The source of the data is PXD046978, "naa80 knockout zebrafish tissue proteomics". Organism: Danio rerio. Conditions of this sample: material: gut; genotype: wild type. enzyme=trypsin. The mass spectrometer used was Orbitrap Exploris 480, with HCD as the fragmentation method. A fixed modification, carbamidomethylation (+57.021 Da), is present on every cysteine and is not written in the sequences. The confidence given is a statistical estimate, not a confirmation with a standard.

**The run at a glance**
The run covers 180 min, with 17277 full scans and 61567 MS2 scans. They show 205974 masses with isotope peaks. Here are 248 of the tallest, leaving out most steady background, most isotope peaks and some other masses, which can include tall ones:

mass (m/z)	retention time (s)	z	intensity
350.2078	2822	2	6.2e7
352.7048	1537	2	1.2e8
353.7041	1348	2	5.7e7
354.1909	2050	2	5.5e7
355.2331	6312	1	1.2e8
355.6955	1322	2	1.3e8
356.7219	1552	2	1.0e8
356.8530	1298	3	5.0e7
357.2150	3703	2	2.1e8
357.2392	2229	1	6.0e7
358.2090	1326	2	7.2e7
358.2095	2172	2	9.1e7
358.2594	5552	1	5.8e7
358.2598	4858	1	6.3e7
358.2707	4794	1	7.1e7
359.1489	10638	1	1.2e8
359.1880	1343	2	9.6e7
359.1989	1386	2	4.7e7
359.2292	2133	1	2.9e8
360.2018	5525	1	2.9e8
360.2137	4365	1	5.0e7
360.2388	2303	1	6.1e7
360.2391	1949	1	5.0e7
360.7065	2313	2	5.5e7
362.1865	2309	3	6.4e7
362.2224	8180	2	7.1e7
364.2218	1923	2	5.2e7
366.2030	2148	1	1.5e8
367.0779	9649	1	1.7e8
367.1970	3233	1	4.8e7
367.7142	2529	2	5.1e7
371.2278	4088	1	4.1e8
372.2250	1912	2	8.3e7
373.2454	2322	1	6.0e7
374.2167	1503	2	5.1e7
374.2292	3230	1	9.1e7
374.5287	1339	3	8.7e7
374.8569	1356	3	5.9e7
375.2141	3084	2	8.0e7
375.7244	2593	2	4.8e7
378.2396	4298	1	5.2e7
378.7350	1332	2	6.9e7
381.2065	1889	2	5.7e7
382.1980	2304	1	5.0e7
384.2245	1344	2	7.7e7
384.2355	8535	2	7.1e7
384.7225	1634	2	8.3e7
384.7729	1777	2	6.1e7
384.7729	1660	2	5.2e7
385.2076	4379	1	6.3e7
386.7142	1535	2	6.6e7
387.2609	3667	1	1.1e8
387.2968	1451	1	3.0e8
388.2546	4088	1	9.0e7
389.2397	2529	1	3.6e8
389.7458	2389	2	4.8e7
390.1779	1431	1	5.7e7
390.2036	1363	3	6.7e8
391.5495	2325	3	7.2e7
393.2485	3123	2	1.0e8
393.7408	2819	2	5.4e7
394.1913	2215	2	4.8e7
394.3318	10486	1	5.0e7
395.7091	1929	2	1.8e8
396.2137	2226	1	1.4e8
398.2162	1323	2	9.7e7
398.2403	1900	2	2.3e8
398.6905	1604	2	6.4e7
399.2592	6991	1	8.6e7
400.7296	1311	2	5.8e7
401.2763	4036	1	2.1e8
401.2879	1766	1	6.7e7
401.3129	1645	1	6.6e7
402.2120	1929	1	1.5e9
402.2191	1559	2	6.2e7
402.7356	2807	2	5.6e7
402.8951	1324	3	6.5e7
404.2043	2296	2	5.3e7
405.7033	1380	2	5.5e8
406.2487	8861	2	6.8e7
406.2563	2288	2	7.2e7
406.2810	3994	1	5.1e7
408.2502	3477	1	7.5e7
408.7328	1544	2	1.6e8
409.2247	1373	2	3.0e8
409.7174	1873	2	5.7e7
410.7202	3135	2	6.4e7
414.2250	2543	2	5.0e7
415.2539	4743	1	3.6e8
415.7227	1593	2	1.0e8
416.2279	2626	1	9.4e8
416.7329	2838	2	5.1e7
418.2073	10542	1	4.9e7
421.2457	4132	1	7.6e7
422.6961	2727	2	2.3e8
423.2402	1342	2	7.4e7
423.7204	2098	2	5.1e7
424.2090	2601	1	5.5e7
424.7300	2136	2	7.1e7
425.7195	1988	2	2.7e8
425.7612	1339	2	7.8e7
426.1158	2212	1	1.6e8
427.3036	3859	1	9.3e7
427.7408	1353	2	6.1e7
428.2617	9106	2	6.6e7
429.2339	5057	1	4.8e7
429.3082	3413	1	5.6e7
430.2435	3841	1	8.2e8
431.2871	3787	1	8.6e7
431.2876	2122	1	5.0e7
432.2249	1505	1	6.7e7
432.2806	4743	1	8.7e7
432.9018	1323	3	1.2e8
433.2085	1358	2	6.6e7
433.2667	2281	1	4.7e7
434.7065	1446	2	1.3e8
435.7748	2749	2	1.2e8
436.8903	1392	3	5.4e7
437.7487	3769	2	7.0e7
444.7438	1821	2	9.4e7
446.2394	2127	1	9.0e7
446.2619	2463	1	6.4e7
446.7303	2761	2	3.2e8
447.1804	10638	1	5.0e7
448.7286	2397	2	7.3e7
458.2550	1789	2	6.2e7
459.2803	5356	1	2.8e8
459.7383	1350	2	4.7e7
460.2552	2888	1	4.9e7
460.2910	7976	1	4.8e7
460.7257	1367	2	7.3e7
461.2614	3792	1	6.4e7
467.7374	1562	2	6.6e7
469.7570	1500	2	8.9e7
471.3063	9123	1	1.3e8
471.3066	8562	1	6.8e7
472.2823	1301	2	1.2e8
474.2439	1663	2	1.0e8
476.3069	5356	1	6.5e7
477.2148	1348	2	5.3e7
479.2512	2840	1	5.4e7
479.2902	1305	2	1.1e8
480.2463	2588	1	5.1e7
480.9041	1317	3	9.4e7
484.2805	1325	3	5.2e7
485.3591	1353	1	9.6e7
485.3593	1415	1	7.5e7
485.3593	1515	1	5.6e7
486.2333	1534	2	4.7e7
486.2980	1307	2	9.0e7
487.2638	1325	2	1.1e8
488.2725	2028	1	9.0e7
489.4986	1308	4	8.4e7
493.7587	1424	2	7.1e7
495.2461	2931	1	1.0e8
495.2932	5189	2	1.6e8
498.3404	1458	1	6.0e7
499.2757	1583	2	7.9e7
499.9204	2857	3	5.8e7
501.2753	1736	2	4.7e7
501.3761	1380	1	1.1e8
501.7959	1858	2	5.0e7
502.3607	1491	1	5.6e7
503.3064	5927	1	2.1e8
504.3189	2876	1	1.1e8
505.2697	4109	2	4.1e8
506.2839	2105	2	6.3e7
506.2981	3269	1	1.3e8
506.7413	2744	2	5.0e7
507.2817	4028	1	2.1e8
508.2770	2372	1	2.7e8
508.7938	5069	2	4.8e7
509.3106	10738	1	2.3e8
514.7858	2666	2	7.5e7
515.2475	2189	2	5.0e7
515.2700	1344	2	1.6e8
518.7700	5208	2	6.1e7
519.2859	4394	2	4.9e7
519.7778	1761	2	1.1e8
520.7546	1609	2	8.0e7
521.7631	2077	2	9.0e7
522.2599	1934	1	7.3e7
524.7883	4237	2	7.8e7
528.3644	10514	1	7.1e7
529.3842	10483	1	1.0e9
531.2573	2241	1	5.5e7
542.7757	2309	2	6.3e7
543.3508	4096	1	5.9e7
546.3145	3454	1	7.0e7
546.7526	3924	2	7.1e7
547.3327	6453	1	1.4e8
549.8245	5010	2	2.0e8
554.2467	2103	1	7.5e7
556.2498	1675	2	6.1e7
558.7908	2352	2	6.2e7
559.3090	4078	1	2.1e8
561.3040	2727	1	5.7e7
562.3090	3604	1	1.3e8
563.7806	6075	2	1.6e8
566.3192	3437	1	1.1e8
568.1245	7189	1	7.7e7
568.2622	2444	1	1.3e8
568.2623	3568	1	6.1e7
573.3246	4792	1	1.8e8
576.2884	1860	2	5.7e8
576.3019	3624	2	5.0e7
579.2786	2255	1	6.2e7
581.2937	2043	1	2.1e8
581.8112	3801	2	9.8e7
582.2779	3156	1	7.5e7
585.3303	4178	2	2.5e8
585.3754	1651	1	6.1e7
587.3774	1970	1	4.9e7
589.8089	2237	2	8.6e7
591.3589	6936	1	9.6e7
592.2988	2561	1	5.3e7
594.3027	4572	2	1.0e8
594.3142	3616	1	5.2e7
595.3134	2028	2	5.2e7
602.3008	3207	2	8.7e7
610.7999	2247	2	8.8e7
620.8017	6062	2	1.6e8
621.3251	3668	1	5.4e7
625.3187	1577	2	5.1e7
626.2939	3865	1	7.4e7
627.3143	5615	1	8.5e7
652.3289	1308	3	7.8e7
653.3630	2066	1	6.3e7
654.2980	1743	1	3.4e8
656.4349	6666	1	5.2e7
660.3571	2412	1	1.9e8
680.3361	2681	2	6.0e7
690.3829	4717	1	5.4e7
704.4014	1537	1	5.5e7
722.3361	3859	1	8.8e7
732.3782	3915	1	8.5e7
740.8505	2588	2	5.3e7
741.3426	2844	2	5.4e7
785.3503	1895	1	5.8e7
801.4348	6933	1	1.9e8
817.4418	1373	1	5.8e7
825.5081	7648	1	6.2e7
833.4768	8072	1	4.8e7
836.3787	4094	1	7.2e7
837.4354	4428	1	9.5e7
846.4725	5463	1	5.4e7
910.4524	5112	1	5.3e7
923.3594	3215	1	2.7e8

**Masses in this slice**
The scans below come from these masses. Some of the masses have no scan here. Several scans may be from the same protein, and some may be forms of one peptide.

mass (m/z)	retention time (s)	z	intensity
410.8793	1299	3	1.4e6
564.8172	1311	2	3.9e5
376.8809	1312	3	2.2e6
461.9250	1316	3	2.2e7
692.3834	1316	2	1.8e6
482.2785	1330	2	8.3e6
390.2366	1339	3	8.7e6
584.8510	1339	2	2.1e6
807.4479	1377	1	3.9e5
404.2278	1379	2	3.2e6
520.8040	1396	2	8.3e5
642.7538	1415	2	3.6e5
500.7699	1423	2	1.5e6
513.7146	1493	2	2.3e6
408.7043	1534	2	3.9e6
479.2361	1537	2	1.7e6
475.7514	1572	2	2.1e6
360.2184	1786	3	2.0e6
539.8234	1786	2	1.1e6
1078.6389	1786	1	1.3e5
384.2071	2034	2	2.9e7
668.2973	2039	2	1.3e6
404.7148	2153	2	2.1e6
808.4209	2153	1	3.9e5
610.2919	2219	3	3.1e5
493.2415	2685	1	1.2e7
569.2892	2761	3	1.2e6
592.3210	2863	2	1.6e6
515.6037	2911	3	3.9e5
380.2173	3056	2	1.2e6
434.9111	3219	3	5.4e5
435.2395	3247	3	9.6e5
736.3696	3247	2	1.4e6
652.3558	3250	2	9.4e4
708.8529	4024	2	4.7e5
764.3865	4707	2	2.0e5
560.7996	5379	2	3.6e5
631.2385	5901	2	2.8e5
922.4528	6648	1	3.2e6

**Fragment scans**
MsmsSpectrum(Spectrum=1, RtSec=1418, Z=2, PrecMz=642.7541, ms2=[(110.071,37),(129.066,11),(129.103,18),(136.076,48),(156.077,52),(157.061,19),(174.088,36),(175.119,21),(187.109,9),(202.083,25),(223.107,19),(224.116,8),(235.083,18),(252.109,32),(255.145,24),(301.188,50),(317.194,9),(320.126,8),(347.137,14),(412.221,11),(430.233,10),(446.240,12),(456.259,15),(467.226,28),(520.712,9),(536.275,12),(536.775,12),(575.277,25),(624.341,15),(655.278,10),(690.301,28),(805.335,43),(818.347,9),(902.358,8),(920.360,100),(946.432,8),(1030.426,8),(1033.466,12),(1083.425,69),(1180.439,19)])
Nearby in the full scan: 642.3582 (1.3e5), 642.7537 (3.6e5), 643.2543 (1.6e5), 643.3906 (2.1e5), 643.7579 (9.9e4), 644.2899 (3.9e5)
What each peak is: immonium Y (136.076) | a2+ (174.088) | y1+ (175.119) | b2+ (202.083) | y3+ (317.194) | b3-H2O+ (347.137) | y4+ (446.240) | y5+ (575.277) | y6+ (690.301) | y7+ (805.335) | y8-H2O+ (902.358) | y8+ (920.360) | y9+ (1083.425)
Candidate sequences:
  NSYDDDEEAAR 0.99
Source protein: Caldesmon 1b isoform X1 (cald1b, A0AC58IVH5)

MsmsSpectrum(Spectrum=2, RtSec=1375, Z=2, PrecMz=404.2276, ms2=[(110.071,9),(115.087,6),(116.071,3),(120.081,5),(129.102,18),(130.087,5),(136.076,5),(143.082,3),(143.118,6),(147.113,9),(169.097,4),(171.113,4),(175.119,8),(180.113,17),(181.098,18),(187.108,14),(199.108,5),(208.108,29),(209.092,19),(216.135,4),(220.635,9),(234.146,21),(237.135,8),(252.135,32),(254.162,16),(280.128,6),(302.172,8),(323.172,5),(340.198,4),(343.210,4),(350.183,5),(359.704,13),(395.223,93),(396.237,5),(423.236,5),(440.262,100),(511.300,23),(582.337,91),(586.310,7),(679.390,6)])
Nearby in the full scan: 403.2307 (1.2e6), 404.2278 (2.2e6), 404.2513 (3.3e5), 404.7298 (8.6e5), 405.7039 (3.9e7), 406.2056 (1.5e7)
What each peak is: int. AA-CO (115.087) | int. AA (143.082) | y2-H2O+ (169.097) | y2+ (187.108) | b2-H2O+ (208.108) | b2-NH3+ (209.092) | y4++ (220.635) | int. PR (254.162) | b3-NH3+ (280.128) | b6-H2O++ (302.172) | y7++ (340.198) | y3+ (343.210) | b4-H2O+ (350.183) | b7++ (359.704) | parent-H2O++ (395.223) | int. AAPR (396.237) | y4-NH3+ (423.236) | y4+ (440.262) | y5+ (511.300) | y6+ (582.337) | y7+ (679.390)
Candidate sequences:
  QPAAPRPA 0.99
Source protein: Large ribosomal subunit protein eL21 (rpl21, Q6IQQ0)

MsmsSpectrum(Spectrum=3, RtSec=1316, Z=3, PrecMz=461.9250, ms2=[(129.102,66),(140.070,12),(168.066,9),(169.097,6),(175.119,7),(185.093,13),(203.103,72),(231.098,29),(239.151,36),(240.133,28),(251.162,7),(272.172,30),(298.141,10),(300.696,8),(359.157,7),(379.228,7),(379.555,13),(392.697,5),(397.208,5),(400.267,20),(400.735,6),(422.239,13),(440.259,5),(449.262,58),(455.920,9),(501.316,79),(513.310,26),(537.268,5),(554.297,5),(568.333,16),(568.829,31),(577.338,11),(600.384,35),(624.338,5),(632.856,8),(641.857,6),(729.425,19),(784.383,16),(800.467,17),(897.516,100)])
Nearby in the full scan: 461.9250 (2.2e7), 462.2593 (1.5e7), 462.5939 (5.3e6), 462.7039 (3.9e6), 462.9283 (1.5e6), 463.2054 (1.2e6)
What each peak is: int. PA (169.097) | y1+ (175.119) | a2+ (203.103) | b2+ (231.098) | y4++ (251.162) | y2+ (272.172) | int. PAE (298.141) | y5++ (300.696) | b3+ (359.157) | b7++ (392.697) | int. PAEV (397.208) | y3+ (400.267) | y7++ (400.735) | y8-H2O++ (440.259) | y8++ (449.262) | parent-H2O+++ (455.920) | y4+ (501.316) | y9++ (513.310) | y10-H2O++ (568.333) | y10-NH3++ (568.829) | y10++ (577.338) | y5+ (600.384) | y11-H2O++ (632.856) | y11++ (641.857) | y6+ (729.425) | b7+ (784.383) | y7+ (800.467) | y8+ (897.516)
Candidate sequences:
  TEQKPAEVTKPR 0.99
Source protein: Caldesmon 1b isoform X1 (cald1b, A0AC58IVH5)

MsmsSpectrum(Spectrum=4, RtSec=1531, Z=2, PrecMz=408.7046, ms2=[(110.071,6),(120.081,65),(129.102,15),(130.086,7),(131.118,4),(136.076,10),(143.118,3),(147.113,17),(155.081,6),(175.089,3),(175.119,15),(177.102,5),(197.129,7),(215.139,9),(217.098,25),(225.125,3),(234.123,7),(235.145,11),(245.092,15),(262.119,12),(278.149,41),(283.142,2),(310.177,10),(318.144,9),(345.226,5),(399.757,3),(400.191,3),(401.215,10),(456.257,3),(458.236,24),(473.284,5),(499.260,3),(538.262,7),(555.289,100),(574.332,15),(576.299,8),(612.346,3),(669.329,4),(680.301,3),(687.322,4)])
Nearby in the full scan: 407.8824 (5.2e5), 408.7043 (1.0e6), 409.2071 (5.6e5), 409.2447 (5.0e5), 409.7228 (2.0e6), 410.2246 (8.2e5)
What each peak is: immonium F (120.081) | int. PG (155.081) | y1+ (175.119) | a2+ (234.123) | b2-NH3+ (245.092) | b2+ (262.119) | y5++ (278.149) | parent-NH3++ (400.191) | y3+ (401.215) | y4+ (458.236) | y5-NH3+ (538.262) | y5+ (555.289) | y6+ (669.329)
Candidate sequences:
  FNPGPER 0.85
Source protein: Glucosamine-6-phosphate isomerase 1 isoform X1 (gnpda1, A0AC58H6B4)

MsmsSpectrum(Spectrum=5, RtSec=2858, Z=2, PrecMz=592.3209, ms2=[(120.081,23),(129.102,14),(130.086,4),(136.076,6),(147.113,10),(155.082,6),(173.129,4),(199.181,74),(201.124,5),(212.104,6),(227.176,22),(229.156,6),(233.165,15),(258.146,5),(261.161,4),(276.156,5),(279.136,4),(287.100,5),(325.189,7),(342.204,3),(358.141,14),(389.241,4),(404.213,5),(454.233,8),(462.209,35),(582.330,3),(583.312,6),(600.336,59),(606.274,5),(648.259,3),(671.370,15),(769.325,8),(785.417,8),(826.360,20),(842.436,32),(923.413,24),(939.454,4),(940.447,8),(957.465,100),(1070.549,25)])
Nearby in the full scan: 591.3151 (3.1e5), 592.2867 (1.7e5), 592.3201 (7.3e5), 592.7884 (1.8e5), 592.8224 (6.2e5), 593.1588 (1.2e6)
What each peak is: y1-H2O+ (129.102) | y1-NH3+ (130.086) | y1+ (147.113) | a2+ (199.181) | int. PN (212.104) | b2+ (227.176) | y2-H2O+ (258.146) | y2+ (276.156) | int. DGN (287.100) | int. PNL (325.189) | b3+ (342.204) | y3+ (389.241) | int. PNLE (454.233) | y5-H2O+ (582.330) | parent-H2O++ (583.312) | y5+ (600.336) | y6+ (671.370) | y7+ (785.417) | y8+ (842.436) | y9-H2O+ (939.454) | y9+ (957.465) | y10+ (1070.549)
Candidate sequences:
  ILDGNAPNLEK 0.99
Source protein: Glucosamine-6-phosphate isomerase 1 isoform X1 (gnpda1, A0AC58H6B4)

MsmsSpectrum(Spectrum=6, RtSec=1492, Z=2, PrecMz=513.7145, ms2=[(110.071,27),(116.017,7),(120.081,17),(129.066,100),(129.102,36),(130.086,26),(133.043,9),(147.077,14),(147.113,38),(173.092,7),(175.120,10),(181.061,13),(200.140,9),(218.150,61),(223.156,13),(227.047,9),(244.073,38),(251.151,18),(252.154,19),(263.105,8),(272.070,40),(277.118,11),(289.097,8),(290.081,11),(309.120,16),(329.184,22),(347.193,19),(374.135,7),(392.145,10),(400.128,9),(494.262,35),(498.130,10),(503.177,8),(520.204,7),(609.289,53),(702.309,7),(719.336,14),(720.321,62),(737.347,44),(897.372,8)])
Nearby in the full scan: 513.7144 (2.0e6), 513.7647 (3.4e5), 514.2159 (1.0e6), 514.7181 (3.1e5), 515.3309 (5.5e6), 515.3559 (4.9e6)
What each peak is: immonium F (120.081) | y1-H2O+ (129.102) | y1-NH3+ (130.086) | immonium C(cam) (133.043) | y1+ (147.113) | y2-H2O+ (200.140) | y2+ (218.150) | int. DF (263.105) | b2-H2O+ (272.070) | int. FE (277.118) | int. CQ (289.097) | b2+ (290.081) | y3-H2O+ (329.184) | y3+ (347.193) | int. DFE-H2O (374.135) | int. DFE (392.145) | b3-H2O+ (400.128) | y4+ (494.262) | int. QDFE (520.204) | y5+ (609.289) | y6-H2O+ (719.336) | y6-NH3+ (720.321) | y6+ (737.347) | y7+ (897.372)
Candidate sequences:
  ECQDFEAK 0.99
Source protein: Glucosamine-6-phosphate isomerase 1 isoform X1 (gnpda1, A0AC58H6B4)

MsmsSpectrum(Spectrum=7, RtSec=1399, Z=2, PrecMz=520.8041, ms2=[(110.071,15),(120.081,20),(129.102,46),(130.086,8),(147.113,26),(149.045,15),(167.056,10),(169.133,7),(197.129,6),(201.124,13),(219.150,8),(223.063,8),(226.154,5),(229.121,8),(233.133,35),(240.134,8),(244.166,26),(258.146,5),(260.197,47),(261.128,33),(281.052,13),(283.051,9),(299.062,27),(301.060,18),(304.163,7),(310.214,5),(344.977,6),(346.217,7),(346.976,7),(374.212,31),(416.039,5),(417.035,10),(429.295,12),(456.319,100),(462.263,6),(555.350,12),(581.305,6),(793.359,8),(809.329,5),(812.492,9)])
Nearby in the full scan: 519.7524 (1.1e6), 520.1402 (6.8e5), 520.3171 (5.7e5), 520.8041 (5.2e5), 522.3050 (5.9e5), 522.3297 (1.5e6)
What each peak is: y1-H2O+ (129.102) | y1-NH3+ (130.086) | y1+ (147.113) | a2+ (201.124) | y2-H2O+ (226.154) | b2+ (229.121) | y2+ (244.166) | y8-H2O++ (462.263) | y5+ (555.350) | y7+ (812.492)
Candidate sequences:
  VEEKPLTPK 0.75
Source protein: Caldesmon 1b isoform X1 (cald1b, A0AC58IVH5), if the peptide is right

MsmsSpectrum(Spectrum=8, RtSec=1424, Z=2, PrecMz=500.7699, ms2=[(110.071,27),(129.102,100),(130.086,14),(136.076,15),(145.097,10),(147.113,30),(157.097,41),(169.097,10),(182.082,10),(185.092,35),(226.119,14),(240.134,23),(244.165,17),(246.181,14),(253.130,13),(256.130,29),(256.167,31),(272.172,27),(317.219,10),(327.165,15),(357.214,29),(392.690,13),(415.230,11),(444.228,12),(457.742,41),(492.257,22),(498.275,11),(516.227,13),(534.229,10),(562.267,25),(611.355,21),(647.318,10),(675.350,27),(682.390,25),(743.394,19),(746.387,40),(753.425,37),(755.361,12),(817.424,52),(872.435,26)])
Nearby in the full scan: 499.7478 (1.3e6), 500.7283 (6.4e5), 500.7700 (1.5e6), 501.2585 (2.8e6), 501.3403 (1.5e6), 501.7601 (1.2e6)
What each peak is: b2-H2O+ (240.134) | y3+ (357.214) | parent-NH3++ (492.257) | b4+ (516.227) | y6+ (743.394) | y7+ (872.435)
Candidate sequences:
  KEEEKPQL 0.80
Source protein: Caldesmon 1b isoform X1 (cald1b, A0AC58IVH5), if the peptide is right

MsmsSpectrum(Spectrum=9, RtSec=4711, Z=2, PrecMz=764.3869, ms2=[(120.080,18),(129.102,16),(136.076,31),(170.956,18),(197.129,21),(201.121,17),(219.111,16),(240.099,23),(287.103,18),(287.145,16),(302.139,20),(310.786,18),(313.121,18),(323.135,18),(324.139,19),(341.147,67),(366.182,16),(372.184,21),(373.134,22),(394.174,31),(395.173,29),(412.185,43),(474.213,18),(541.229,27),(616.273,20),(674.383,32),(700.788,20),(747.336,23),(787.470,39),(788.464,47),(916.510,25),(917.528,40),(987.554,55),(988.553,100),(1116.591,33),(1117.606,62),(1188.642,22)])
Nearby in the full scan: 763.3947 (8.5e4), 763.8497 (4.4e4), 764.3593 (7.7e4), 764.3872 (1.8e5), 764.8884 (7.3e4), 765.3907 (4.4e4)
What each peak is: y1-H2O+ (129.102) | b2+ (240.099) | int. TAE (302.139) | b3-H2O+ (323.135) | b3+ (341.147) | b4-H2O+ (394.174) | b4+ (412.185) | b5+ (541.229) | y5+ (674.383) | y6+ (787.470) | y7+ (916.510) | y8+ (987.554) | y9+ (1116.591)
Candidate sequences:
  [-17.0265]-QQTAEAELEELRK 0.99
Source protein: Caldesmon 1b isoform X1 (cald1b, A0AC58IVH5)

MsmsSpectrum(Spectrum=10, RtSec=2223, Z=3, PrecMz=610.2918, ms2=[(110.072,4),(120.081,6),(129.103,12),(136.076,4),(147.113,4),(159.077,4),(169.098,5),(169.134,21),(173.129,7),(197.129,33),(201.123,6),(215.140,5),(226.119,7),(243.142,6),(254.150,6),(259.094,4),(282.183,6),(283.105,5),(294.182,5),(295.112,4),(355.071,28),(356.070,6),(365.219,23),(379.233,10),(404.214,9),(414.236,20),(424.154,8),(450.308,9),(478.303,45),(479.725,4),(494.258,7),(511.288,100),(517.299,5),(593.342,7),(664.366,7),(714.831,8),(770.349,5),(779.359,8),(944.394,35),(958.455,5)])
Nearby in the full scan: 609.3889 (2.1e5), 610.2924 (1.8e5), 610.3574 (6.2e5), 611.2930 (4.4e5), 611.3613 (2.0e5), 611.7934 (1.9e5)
What each peak is: b2+ (159.077) | b3-H2O+ (254.150) | y12++ (714.831) | y13-H2O++ (770.349) | y13++ (779.359) | y8+ (944.394)
Candidate sequences:
  ASLEEINKPDDEDRPT 0.85
Source protein: Caldesmon 1b isoform X1 (cald1b, A0AC58IVH5)

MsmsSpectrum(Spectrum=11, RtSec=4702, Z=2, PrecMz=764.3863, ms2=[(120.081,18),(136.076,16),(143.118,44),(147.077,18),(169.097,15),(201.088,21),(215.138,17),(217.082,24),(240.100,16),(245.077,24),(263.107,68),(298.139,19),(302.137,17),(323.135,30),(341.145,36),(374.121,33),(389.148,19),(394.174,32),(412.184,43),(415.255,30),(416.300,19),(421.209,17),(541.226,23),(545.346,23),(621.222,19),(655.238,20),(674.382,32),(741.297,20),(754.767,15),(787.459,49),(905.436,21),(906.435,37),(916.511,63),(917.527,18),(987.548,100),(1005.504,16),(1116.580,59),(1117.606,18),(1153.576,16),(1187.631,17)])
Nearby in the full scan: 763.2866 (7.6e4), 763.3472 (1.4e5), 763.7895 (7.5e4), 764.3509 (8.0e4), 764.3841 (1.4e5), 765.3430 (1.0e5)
The same precursor as scan 9 and at about the same time. Shared peaks include scan 9's b3+, b4+, b5+, y5+, y6+, y7+, y8+ and y9+.
What each peak is: int. AE (201.088) | b2+ (240.100) | int. TAE (302.137) | b3-H2O+ (323.135) | b3+ (341.145) | b4-H2O+ (394.174) | b4+ (412.184) | y3+ (416.300) | b5+ (541.226) | y4+ (545.346) | y5+ (674.382) | b7+ (741.297) | y6+ (787.459) | y7+ (916.511) | y8+ (987.548) | y9+ (1116.580) | y10+ (1187.631)
Candidate sequences:
  [-17.0265]-QQTAEAELEELRK 0.99
Source protein: Caldesmon 1b isoform X1 (cald1b, A0AC58IVH5)

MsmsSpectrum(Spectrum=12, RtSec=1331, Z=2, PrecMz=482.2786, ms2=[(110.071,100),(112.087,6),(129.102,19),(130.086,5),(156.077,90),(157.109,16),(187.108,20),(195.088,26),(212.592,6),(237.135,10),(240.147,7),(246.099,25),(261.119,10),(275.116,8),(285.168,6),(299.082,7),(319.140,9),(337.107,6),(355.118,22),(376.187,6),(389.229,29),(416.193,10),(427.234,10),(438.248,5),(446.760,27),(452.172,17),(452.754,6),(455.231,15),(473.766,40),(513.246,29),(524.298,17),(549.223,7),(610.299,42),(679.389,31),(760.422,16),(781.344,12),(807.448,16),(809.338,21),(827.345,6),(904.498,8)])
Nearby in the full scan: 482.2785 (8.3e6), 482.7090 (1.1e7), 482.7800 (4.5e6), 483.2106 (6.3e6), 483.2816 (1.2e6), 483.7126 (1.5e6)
What each peak is: immonium R-NH3 (112.087) | y2+ (187.108) | b2+ (285.168) | b7++ (389.229) | parent-NH3++ (473.766) | b5+ (524.298) | y7+ (679.389) | b7-NH3+ (760.422) | y8+ (807.448)
Candidate sequences:
  RQPAAPRPA 0.99
Source protein: Large ribosomal subunit protein eL21 (rpl21, Q6IQQ0)

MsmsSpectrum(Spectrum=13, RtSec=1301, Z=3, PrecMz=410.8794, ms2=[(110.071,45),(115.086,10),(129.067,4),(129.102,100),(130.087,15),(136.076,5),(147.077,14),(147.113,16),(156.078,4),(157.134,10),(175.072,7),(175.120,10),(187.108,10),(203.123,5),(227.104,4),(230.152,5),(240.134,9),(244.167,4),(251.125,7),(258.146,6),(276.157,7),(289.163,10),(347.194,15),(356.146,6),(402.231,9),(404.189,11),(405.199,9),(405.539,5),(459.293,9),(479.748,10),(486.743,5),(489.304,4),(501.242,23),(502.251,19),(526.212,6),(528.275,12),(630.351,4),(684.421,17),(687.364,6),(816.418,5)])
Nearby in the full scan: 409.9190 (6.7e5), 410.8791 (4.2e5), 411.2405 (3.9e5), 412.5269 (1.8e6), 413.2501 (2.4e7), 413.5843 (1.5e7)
What each peak is: y1-H2O+ (129.102) | y1-NH3+ (130.087) | y1+ (147.113) | a2+ (230.152) | b2-H2O+ (240.134) | b2+ (258.146) | y2+ (276.157) | b3-NH3+ (356.146) | y3+ (405.199) | y4+ (502.251) | y5+ (630.351)
Candidate sequences:
  KEDVEKPEEK 0.99
Source protein: Caldesmon 1b isoform X1 (cald1b, A0AC58IVH5)

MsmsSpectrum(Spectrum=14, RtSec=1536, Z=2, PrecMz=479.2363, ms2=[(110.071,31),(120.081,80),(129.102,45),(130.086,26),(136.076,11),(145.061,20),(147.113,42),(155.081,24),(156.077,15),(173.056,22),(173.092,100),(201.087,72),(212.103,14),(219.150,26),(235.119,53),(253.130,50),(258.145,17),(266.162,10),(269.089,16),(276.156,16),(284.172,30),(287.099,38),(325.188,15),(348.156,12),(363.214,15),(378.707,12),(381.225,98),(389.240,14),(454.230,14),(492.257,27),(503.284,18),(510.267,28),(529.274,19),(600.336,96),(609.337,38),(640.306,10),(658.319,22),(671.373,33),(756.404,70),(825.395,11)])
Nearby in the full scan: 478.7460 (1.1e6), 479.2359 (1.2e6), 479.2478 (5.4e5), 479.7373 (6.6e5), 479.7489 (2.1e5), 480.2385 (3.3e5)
Relative to scan 5, the neutral mass is about 226.17 Da lighter. The peaks in common include that scan's y1+, y2+, y3+, y5+ and y6+.
What each peak is: y1-H2O+ (129.102) | y1-NH3+ (130.086) | a2+ (145.061) | y1+ (147.113) | b2+ (173.056) | y2-H2O+ (258.145) | b3-H2O+ (269.089) | y2+ (276.156) | b3+ (287.099) | int. PNL (325.188) | y3+ (389.240) | int. PNLE (454.230) | y4+ (503.284) | y5+ (600.336) | y6+ (671.373)
Candidate sequences:
  DGNAPNLEK 0.99
Source protein: Glucosamine-6-phosphate isomerase 1 isoform X1 (gnpda1, A0AC58H6B4)

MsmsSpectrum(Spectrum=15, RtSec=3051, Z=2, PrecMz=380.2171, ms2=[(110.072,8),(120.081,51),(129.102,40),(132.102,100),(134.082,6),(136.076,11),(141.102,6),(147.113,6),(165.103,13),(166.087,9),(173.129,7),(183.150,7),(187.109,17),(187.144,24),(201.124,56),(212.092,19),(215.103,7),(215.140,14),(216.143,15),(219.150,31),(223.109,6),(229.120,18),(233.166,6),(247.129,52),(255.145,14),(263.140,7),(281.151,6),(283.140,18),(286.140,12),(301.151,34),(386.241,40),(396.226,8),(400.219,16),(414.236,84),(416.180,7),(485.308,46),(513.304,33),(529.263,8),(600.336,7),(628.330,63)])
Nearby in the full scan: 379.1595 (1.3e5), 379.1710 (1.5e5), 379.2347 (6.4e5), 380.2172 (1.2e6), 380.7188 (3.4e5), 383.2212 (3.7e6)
What each peak is: y1+ (132.102) | int. VD-CO (187.109) | int. VD (215.103) | y2-H2O+ (229.120) | y2+ (247.129) | b3-H2O+ (283.140) | int. GDI (286.140) | b3+ (301.151) | a4+ (386.241) | b4-H2O+ (396.226) | b4+ (414.236) | a5+ (485.308) | b5+ (513.304) | a6+ (600.336) | b6+ (628.330)
Candidate sequences:
  KGDIVDI 0.90
Source protein: Large ribosomal subunit protein eL21 (rpl21, Q6IQQ0)

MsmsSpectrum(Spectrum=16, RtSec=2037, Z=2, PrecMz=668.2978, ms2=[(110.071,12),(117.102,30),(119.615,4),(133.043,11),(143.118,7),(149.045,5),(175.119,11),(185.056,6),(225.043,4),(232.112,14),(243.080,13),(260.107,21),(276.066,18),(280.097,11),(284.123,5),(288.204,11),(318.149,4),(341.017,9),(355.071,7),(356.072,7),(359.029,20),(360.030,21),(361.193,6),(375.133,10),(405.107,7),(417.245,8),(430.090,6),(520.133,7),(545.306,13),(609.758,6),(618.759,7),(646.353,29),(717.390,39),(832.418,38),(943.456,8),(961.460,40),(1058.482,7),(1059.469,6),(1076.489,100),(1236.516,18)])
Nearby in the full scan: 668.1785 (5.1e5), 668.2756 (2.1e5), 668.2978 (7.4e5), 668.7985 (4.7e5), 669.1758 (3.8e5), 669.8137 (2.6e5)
What each peak is: immonium C(cam) (133.043) | y1+ (175.119) | a2+ (232.112) | b2+ (260.107) | int. CD (276.066) | y2+ (288.204) | b3+ (375.133) | int. CDE (405.107) | y3+ (417.245) | int. CDED (520.133) | y4+ (545.306) | y10-H2O++ (609.758) | y10++ (618.759) | y5+ (646.353) | y6+ (717.390) | y7+ (832.418) | y8-H2O+ (943.456) | y8+ (961.460) | y9-H2O+ (1058.482) | y9-NH3+ (1059.469) | y9+ (1076.489) | y10+ (1236.516)
Candidate sequences:
  VCDEDATQELR 0.99
Source protein: Glucosamine-6-phosphate isomerase 1 isoform X1 (gnpda1, A0AC58H6B4)

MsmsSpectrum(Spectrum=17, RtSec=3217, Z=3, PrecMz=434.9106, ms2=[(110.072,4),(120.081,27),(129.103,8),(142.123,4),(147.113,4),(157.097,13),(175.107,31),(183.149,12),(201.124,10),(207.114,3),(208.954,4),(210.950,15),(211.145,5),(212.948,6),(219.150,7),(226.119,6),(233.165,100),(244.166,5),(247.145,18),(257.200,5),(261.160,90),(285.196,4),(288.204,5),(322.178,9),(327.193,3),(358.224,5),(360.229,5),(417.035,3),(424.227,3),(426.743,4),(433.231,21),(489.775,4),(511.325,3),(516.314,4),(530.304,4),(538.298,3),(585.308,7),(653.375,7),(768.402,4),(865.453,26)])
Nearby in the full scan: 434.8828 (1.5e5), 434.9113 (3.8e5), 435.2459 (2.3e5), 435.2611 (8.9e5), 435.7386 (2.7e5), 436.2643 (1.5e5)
What each peak is: immonium H (110.072) | a2+ (129.103) | b2+ (157.097) | int. GAP (226.119) | y2+ (288.204) | y5++ (327.193) | y7-H2O++ (424.227) | y7++ (433.231) | y8++ (489.775) | y4+ (516.314) | y9++ (538.298) | y5+ (653.375) | y6+ (768.402) | y7+ (865.453)
Candidate sequences:
  VGAPLPDHVEIR 0.99
Source protein: Basement membrane-specific heparan sulfate proteoglycan core protein isoform X1 (hspg2, A0A8M9PWV8)

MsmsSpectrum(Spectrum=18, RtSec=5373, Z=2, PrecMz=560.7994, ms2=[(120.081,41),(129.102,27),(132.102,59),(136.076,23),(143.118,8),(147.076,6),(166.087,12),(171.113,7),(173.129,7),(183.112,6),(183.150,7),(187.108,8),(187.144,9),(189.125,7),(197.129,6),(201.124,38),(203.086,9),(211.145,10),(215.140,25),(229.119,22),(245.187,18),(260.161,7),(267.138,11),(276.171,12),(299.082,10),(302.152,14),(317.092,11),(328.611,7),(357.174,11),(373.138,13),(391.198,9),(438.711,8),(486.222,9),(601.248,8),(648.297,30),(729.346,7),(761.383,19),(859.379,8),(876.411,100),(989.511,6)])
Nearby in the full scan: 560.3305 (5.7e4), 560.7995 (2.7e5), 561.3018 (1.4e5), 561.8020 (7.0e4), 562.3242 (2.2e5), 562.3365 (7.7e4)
What each peak is: immonium F (120.081) | y1+ (132.102) | int. ID-CO (201.124) | int. ID (229.119) | y2+ (245.187) | b2+ (276.171) | int. QID (357.174) | int. DEQ (373.138) | b3+ (391.198) | b7++ (438.711) | int. DEQI (486.222) | b5+ (648.297) | b6+ (761.383) | b7-NH3+ (859.379) | b7+ (876.411)
Candidate sequences:
  FKDEQIDIL 0.99
Source protein: RNA helicase (ddx27, Q6DRN0)

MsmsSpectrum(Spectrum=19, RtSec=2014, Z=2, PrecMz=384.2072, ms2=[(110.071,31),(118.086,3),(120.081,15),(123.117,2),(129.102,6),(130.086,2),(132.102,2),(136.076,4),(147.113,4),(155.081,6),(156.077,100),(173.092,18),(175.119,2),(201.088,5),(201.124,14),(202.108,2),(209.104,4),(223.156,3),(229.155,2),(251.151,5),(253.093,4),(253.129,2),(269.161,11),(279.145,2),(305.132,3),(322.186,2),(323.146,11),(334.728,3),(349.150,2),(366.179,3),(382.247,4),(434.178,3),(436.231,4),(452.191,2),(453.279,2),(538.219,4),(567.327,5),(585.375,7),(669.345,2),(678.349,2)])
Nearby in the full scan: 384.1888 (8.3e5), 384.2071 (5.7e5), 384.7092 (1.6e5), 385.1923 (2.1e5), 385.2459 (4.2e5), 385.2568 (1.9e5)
What each peak is: immonium H (110.071) | y1+ (132.102) | a2+ (173.092) | b2+ (201.088) | int. AHI (322.186) | int. NAH (323.146) | y3+ (382.247) | int. NAHI (436.231) | int. ENAH (452.191) | y4+ (453.279) | y5+ (567.327)
Candidate sequences:
  AENAHIL 0.60
  AENAIHL 0.05
The peaks leave doubt about the order of one residue pair.
Source protein: Glucosamine-6-phosphate isomerase 1 isoform X1 (gnpda1, A0AC58H6B4), if the peptide is right

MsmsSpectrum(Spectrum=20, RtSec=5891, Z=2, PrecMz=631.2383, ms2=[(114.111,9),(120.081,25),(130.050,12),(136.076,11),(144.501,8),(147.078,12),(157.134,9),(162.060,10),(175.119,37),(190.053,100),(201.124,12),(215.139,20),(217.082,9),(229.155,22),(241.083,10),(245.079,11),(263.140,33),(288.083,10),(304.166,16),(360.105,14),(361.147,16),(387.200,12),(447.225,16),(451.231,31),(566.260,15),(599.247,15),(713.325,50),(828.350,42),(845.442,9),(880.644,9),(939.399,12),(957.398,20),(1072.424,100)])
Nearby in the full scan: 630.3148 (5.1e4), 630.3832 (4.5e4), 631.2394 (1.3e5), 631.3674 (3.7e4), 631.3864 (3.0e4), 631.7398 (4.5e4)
What each peak is: immonium F (120.081) | a1+ (162.060) | y1+ (175.119) | b1+ (190.053) | int. DE-CO (217.082) | b2-CH4SO+ (241.083) | int. DE (245.079) | y2+ (304.166) | int. DED (360.105) | y3+ (451.231) | y4+ (566.260) | y5+ (713.325) | y6+ (828.350) | y7+ (957.398) | y8+ (1072.424)
Candidate sequences:
  [+42.0106]-M[+15.9949]DEDFDFER 0.99
Source protein: Caldesmon 1b isoform X1 (cald1b, A0AC58IVH5)

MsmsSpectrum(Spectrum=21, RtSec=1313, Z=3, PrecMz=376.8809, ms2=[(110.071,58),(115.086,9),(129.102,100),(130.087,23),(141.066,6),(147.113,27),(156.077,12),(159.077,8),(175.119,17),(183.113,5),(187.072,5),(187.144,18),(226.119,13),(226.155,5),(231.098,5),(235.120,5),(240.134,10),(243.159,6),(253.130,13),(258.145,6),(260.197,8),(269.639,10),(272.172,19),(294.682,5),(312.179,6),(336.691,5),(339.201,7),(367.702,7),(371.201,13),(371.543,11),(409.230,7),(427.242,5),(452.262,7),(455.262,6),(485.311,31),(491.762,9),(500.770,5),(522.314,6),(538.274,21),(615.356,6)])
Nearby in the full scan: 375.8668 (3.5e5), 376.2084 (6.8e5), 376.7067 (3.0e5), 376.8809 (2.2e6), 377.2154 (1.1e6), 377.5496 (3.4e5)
What each peak is: y1-H2O+ (129.102) | y1-NH3+ (130.087) | y1+ (147.113) | b2-H2O+ (240.134) | y4++ (243.159) | b2+ (258.145) | y2+ (260.197) | int. PQL (339.201) | parent-NH3+++ (371.201) | y7-H2O++ (427.242) | y4+ (485.311) | b8++ (491.762) | y8++ (500.770)
Candidate sequences:
  KEEEKPQLK 0.99
Source protein: Caldesmon 1b isoform X1 (cald1b, A0AC58IVH5)

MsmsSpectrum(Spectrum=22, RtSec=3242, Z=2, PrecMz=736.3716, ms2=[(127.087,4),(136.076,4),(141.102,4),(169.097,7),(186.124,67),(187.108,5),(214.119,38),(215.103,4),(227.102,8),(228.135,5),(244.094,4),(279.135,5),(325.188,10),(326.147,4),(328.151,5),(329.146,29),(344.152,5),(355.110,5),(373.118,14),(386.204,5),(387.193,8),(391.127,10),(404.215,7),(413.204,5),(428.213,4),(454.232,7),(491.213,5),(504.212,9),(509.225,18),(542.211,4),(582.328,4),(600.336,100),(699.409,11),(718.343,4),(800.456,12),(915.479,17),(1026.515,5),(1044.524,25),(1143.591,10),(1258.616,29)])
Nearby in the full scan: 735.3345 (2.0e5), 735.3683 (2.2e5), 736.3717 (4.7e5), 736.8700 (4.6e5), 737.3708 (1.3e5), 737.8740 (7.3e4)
What each peak is: a2+ (186.124) | int. VD-CO (187.108) | b2+ (214.119) | int. VD (215.103) | int. VQ (228.135) | int. PVQ (325.188) | b3+ (329.146) | y3-H2O+ (386.204) | y3+ (404.215) | int. DTVP (413.204) | b4+ (428.213) | int. PVQE (454.232) | y5-H2O+ (582.328) | y5+ (600.336) | y6+ (699.409) | y7+ (800.456) | y8+ (915.479) | y9-H2O+ (1026.515) | y9+ (1044.524) | y10+ (1143.591) | y11+ (1258.616)
Candidate sequences:
  NVDVEDTVPVQEK 0.99
Source protein: Caldesmon 1b isoform X1 (cald1b, A0AC58IVH5)

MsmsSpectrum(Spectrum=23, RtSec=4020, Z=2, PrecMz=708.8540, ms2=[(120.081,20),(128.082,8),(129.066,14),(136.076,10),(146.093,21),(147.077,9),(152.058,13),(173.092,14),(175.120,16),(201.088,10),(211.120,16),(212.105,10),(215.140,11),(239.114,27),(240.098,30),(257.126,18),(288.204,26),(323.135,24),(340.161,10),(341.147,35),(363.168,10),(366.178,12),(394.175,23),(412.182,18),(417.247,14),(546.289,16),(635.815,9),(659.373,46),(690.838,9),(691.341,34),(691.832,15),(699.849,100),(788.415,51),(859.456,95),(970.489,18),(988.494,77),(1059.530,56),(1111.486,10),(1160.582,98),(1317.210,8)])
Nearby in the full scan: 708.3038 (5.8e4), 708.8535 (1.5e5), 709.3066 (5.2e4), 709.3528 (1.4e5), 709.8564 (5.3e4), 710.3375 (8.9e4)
What each peak is: int. TA (173.092) | y1+ (175.120) | int. AE (201.088) | b2-H2O+ (239.114) | b2-NH3+ (240.098) | b2+ (257.126) | y2+ (288.204) | b3-H2O+ (340.161) | b3-NH3+ (341.147) | b4-NH3+ (412.182) | y3+ (417.247) | y4+ (546.289) | y11-H2O++ (635.815) | y5+ (659.373) | parent-H2O++ (699.849) | y6+ (788.415) | y7+ (859.456) | y8-H2O+ (970.489) | y8+ (988.494) | y9+ (1059.530) | b10-H2O+ (1111.486) | y10+ (1160.582)
Candidate sequences:
  QQTAEAELEELR 0.99
Source protein: Caldesmon 1b isoform X1 (cald1b, A0AC58IVH5)

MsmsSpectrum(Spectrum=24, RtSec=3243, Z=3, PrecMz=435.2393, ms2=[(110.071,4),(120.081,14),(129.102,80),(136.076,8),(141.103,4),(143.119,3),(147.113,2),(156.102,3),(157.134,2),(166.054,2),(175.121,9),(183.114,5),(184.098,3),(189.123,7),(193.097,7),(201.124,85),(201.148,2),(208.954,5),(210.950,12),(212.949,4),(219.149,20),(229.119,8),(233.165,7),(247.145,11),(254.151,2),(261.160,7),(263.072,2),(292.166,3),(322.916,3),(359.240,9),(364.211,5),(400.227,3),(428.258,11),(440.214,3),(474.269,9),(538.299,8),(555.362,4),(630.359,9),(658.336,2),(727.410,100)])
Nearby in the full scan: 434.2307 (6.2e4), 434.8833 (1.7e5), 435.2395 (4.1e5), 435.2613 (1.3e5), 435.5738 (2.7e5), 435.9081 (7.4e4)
What each peak is: immonium Y (136.076) | y1+ (175.121) | a2+ (201.124) | b2+ (229.119) | int. PGV (254.151) | int. YK (292.166) | y3+ (359.240) | y7++ (364.211) | y8++ (428.258) | int. PGVDA (440.214) | y4+ (474.269) | y10++ (538.299) | y6+ (630.359) | y7+ (727.410)
Candidate sequences:
  DLGYKPGVDAIR 0.99
Source protein: NADH-ubiquinone oxidoreductase 75 kDa subunit, mitochondrial (ndufs1, Q5RKM2)

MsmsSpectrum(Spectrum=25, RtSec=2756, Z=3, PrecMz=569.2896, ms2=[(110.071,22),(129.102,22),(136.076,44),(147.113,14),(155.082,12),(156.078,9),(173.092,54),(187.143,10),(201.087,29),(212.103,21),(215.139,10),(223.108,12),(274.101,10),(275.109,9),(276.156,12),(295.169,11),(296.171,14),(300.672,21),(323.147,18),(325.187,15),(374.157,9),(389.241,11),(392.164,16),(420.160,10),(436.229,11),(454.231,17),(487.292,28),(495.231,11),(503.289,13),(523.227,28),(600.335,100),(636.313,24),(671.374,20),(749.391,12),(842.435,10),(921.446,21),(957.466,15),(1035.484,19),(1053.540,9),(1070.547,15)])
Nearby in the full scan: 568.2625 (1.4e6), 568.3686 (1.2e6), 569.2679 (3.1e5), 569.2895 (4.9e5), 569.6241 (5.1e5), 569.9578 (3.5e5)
Compared with scan 5, this peptide measures about 522.22 Da heavier. The peaks in common include that scan's y1+, y2+, y3+, y5+, y6+, y8+, y9+ and y10+. Moved by the same mass: that scan's b2+ to 749.391 (b7+ here).
What each peak is: immonium H (110.071) | y1-H2O+ (129.102) | y1+ (147.113) | a2+ (173.092) | b2+ (201.087) | int. PN (212.103) | y2+ (276.156) | y5++ (300.672) | int. NAH (323.147) | int. PNL (325.187) | y3+ (389.241) | int. NAHI (436.229) | int. PNLE (454.231) | a5+ (495.231) | y4+ (503.289) | b5+ (523.227) | y5+ (600.335) | b6+ (636.313) | y6+ (671.374) | b7+ (749.391) | y8+ (842.435) | b9+ (921.446) | y9+ (957.466) | b10+ (1035.484) | y10+ (1070.547)
Candidate sequences:
  AENAHILDGNAPNLEK 0.99
Source protein: Glucosamine-6-phosphate isomerase 1 isoform X1 (gnpda1, A0AC58H6B4)

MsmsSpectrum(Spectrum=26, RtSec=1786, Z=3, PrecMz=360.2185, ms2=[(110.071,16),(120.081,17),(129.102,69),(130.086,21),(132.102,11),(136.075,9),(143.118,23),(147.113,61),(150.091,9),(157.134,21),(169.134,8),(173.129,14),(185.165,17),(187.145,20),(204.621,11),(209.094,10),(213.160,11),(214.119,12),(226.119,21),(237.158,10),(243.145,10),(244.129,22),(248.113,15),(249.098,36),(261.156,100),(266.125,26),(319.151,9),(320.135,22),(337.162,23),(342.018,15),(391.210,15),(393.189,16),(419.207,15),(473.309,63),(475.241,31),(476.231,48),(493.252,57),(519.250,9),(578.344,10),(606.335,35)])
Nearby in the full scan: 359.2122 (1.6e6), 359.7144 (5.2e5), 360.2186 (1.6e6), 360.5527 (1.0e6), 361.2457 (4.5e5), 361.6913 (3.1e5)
What each peak is: immonium H (110.071) | y1-H2O+ (129.102) | y1-NH3+ (130.086) | y1+ (147.113) | int. IV-CO (185.165) | int. IV (213.160) | int. VN (214.119) | y4++ (237.158) | y2-H2O+ (243.145) | y2-NH3+ (244.129) | b2-H2O+ (248.113) | b2-NH3+ (249.098) | y2+ (261.156) | b2+ (266.125) | b3-H2O+ (319.151) | b3-NH3+ (320.135) | b3+ (337.162) | b4-NH3+ (419.207) | y4+ (473.309) | b5-H2O+ (475.241) | b5+ (493.252) | a6+ (578.344) | b6+ (606.335)
Candidate sequences:
  QHAVGIIVNK 0.99
Source protein: Large ribosomal subunit protein eL21 (rpl21, Q6IQQ0)

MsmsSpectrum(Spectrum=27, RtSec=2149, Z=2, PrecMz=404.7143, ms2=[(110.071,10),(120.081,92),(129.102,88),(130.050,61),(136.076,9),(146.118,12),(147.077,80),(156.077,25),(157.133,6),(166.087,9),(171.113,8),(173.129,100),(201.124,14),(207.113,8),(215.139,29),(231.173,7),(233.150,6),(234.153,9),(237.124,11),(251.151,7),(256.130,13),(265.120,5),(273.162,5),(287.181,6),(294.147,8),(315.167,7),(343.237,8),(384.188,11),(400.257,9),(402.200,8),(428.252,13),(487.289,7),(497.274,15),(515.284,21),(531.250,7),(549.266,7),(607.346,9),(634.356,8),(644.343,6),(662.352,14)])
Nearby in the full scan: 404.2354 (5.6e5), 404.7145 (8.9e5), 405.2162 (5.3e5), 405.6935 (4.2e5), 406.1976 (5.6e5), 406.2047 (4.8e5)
What each peak is: immonium F (120.081) | y1-NH3+ (130.050) | y1+ (147.077) | int. IS-CO (173.129) | int. IS (201.124) | y2+ (294.147) | b3+ (315.167) | a4+ (400.257) | b4+ (428.252) | a5+ (487.289) | b5-H2O+ (497.274) | b5+ (515.284) | a6+ (634.356) | b6-H2O+ (644.343) | b6+ (662.352)
Candidate sequences:
  KGEISFQ 0.95
Source protein: Glucosamine-6-phosphate isomerase 1 isoform X1 (gnpda1, A0AC58H6B4)

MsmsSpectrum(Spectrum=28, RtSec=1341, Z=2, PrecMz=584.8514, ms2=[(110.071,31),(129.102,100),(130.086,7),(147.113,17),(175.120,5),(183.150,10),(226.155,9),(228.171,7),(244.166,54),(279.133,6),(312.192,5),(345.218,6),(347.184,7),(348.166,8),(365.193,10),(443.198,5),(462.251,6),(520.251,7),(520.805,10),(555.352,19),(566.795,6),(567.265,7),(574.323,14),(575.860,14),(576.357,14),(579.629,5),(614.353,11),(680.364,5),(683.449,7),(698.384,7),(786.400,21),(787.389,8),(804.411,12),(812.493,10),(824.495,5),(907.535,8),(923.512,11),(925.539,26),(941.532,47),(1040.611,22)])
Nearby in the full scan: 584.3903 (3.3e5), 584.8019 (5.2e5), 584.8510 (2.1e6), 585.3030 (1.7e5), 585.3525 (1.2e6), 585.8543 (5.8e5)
What each peak is: y1-H2O+ (129.102) | y1-NH3+ (130.086) | y1+ (147.113) | y2-H2O+ (226.155) | b2+ (228.171) | y2+ (244.166) | int. PLT (312.192) | y3+ (345.218) | y9++ (520.805) | y5+ (555.352) | b5+ (614.353) | y6+ (683.449) | y7+ (812.493) | b7+ (824.495) | b8-H2O+ (907.535) | y8-H2O+ (923.512) | b8+ (925.539) | y8+ (941.532) | y9+ (1040.611)
Candidate sequences:
  KVEEKPLTPK 0.99
Source protein: Caldesmon 1b isoform X1 (cald1b, A0AC58IVH5)

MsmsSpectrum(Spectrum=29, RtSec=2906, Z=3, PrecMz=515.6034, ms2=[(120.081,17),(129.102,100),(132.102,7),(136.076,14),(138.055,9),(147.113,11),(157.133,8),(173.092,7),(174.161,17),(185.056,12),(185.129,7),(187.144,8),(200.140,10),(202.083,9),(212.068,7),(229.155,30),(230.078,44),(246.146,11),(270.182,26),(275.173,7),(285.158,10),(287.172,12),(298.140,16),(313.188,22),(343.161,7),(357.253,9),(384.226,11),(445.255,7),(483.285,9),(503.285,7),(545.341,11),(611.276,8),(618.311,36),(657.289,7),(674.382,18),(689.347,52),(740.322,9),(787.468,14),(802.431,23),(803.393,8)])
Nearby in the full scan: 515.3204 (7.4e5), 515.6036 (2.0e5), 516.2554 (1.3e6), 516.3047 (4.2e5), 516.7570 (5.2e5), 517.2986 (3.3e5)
Compared with scan 11, this peptide measures about 17.03 Da heavier. Shared peaks include that scan's y4+, y5+ and y6+.
What each peak is: y1-H2O+ (129.102) | y1+ (147.113) | y3-NH3++ (200.140) | y4+ (545.341) | b6-H2O+ (611.276) | y5+ (674.382) | b7-H2O+ (740.322) | y6+ (787.468)
Candidate sequences:
  QQTAEAELEELRK 0.90
Source protein: Caldesmon 1b isoform X1 (cald1b, A0AC58IVH5)
Likely interfering peptide: DNLADDLQK, charge 2, m/z 516.26; its peaks: b2+ (230.078) | y2+ (275.173) | b3+ (343.161) | y4+ (503.285) | y5+ (618.311) | y6+ (689.347) | y7+ (802.431)

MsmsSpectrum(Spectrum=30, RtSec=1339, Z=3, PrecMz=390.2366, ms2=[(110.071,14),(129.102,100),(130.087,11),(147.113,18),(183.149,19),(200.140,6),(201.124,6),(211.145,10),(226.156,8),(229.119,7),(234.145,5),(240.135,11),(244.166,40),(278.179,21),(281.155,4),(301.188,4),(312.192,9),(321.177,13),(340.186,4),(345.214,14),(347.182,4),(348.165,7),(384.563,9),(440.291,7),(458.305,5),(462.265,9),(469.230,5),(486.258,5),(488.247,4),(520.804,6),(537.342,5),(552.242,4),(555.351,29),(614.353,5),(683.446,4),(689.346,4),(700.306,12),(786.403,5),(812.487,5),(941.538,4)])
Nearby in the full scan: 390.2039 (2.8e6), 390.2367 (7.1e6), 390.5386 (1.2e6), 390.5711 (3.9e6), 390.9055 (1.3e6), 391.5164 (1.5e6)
The same neutral mass as scan 28, at another charge and at about the same time. The peaks in common include scan 28's y1+, y2+, y3+, y5+, y6+, y7+, y8+ and y9++.
What each peak is: y1-H2O+ (129.102) | y1-NH3+ (130.087) | y1+ (147.113) | int. VE-CO (201.124) | b2-NH3+ (211.145) | y2-H2O+ (226.156) | int. VE (229.119) | y2+ (244.166) | y5++ (278.179) | int. PLT (312.192) | b3-NH3+ (340.186) | y3+ (345.214) | parent-NH3+++ (384.563) | y4-H2O+ (440.291) | y8-H2O++ (462.265) | b4-NH3+ (469.230) | b4+ (486.258) | y9++ (520.804) | y5-H2O+ (537.342) | y5+ (555.351) | b5+ (614.353) | y6+ (683.446) | y7+ (812.487) | y8+ (941.538)
Candidate sequences:
  KVEEKPLTPK 0.99
Source protein: Caldesmon 1b isoform X1 (cald1b, A0AC58IVH5)

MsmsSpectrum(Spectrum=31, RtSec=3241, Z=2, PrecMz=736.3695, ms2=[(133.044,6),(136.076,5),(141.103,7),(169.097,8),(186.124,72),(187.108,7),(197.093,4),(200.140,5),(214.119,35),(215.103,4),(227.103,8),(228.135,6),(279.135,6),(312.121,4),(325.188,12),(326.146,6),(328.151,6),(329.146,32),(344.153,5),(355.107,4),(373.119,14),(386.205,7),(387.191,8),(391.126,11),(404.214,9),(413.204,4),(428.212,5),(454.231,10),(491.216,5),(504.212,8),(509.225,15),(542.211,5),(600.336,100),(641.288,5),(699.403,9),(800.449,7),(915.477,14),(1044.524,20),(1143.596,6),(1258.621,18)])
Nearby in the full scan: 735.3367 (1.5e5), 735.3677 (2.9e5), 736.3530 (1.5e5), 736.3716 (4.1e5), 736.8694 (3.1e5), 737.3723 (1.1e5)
The same precursor as scan 22 and at about the same time. Recurring here: that scan's y3+, y5+, y6+, y7+, y8+, y9+, y10+ and y11+.
What each peak is: a2+ (186.124) | int. VD-CO (187.108) | b2-NH3+ (197.093) | int. VQ-CO (200.140) | b2+ (214.119) | int. VD (215.103) | int. VQ (228.135) | b3-NH3+ (312.121) | int. PVQ (325.188) | b3+ (329.146) | y3-H2O+ (386.205) | y3-NH3+ (387.191) | y3+ (404.214) | int. DTVP (413.204) | b4+ (428.212) | int. PVQE (454.231) | y5+ (600.336) | y6+ (699.403) | y7+ (800.449) | y8+ (915.477) | y9+ (1044.524) | y10+ (1143.596) | y11+ (1258.621)
Candidate sequences:
  NVDVEDTVPVQEK 0.99
Source protein: Caldesmon 1b isoform X1 (cald1b, A0AC58IVH5)

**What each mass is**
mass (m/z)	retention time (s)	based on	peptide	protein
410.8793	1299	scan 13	KEDVEKPEEK	cald1b
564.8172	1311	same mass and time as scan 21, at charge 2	KEEEKPQLK	cald1b
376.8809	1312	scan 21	KEEEKPQLK	cald1b
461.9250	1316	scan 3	TEQKPAEVTKPR	cald1b
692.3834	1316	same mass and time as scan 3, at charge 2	TEQKPAEVTKPR	cald1b
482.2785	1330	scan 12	RQPAAPRPA	rpl21
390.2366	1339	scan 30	KVEEKPLTPK	cald1b
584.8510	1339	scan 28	KVEEKPLTPK	cald1b
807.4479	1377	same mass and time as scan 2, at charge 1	QPAAPRPA	rpl21
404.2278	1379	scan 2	QPAAPRPA	rpl21
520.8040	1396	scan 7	VEEKPLTPK (uncertain)	cald1b, if the peptide is right
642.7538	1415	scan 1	NSYDDDEEAAR	cald1b
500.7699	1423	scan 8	KEEEKPQL (uncertain)	cald1b, if the peptide is right
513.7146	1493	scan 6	ECQDFEAK	gnpda1
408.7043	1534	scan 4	FNPGPER	gnpda1
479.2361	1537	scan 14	DGNAPNLEK	gnpda1
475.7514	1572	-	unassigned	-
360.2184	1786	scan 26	QHAVGIIVNK	rpl21
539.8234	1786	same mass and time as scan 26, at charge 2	QHAVGIIVNK	rpl21
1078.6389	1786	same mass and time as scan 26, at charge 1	QHAVGIIVNK	rpl21
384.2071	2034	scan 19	AENAHIL (uncertain)	gnpda1, if the peptide is right
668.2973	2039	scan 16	VCDEDATQELR	gnpda1
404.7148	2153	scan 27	KGEISFQ	gnpda1
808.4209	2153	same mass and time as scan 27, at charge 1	KGEISFQ	gnpda1
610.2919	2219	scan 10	ASLEEINKPDDEDRPT	cald1b
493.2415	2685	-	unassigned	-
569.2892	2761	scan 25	AENAHILDGNAPNLEK	gnpda1
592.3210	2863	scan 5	ILDGNAPNLEK	gnpda1
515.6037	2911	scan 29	QQTAEAELEELRK	cald1b
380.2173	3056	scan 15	KGDIVDI	rpl21
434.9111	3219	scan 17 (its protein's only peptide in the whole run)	VGAPLPDHVEIR	hspg2 (rests on one peptide)
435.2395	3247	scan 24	DLGYKPGVDAIR	ndufs1
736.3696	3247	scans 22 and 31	NVDVEDTVPVQEK	cald1b
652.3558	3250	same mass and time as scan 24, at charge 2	DLGYKPGVDAIR	ndufs1
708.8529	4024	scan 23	QQTAEAELEELR	cald1b
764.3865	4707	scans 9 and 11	[-17.0265]-QQTAEAELEELRK	cald1b
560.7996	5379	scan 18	FKDEQIDIL	ddx27
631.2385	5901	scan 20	[+42.0106]-M[+15.9949]DEDFDFER	cald1b
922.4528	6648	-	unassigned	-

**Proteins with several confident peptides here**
- Scans 1, 3, 9, 10, 11, 13, 20, 21, 22, 23, 28, 29, 30 and 31: 10 peptides of Caldesmon 1b isoform X1 (cald1b, A0AC58IVH5). These scans cover residues 1-9, 29-39, 170-182, 190-205, 289-298, 350-358, 371-380, 528-540 and 740-751 of its 778 residues. Scans 7 and 8 may belong here too.
- Scans 2, 12, 15 and 26: 4 peptides of Large ribosomal subunit protein eL21 (rpl21, Q6IQQ0). These scans cover residues 36-42, 69-78 and 130-138 of its 160 residues.
- Scans 4, 5, 6, 14, 16, 25 and 27: 7 peptides of Glucosamine-6-phosphate isomerase 1 isoform X1 (gnpda1, A0AC58H6B4). These scans cover residues 27-33, 58-64, 101-124 and 238-248 of its 269 residues. Scan 19 may belong here too.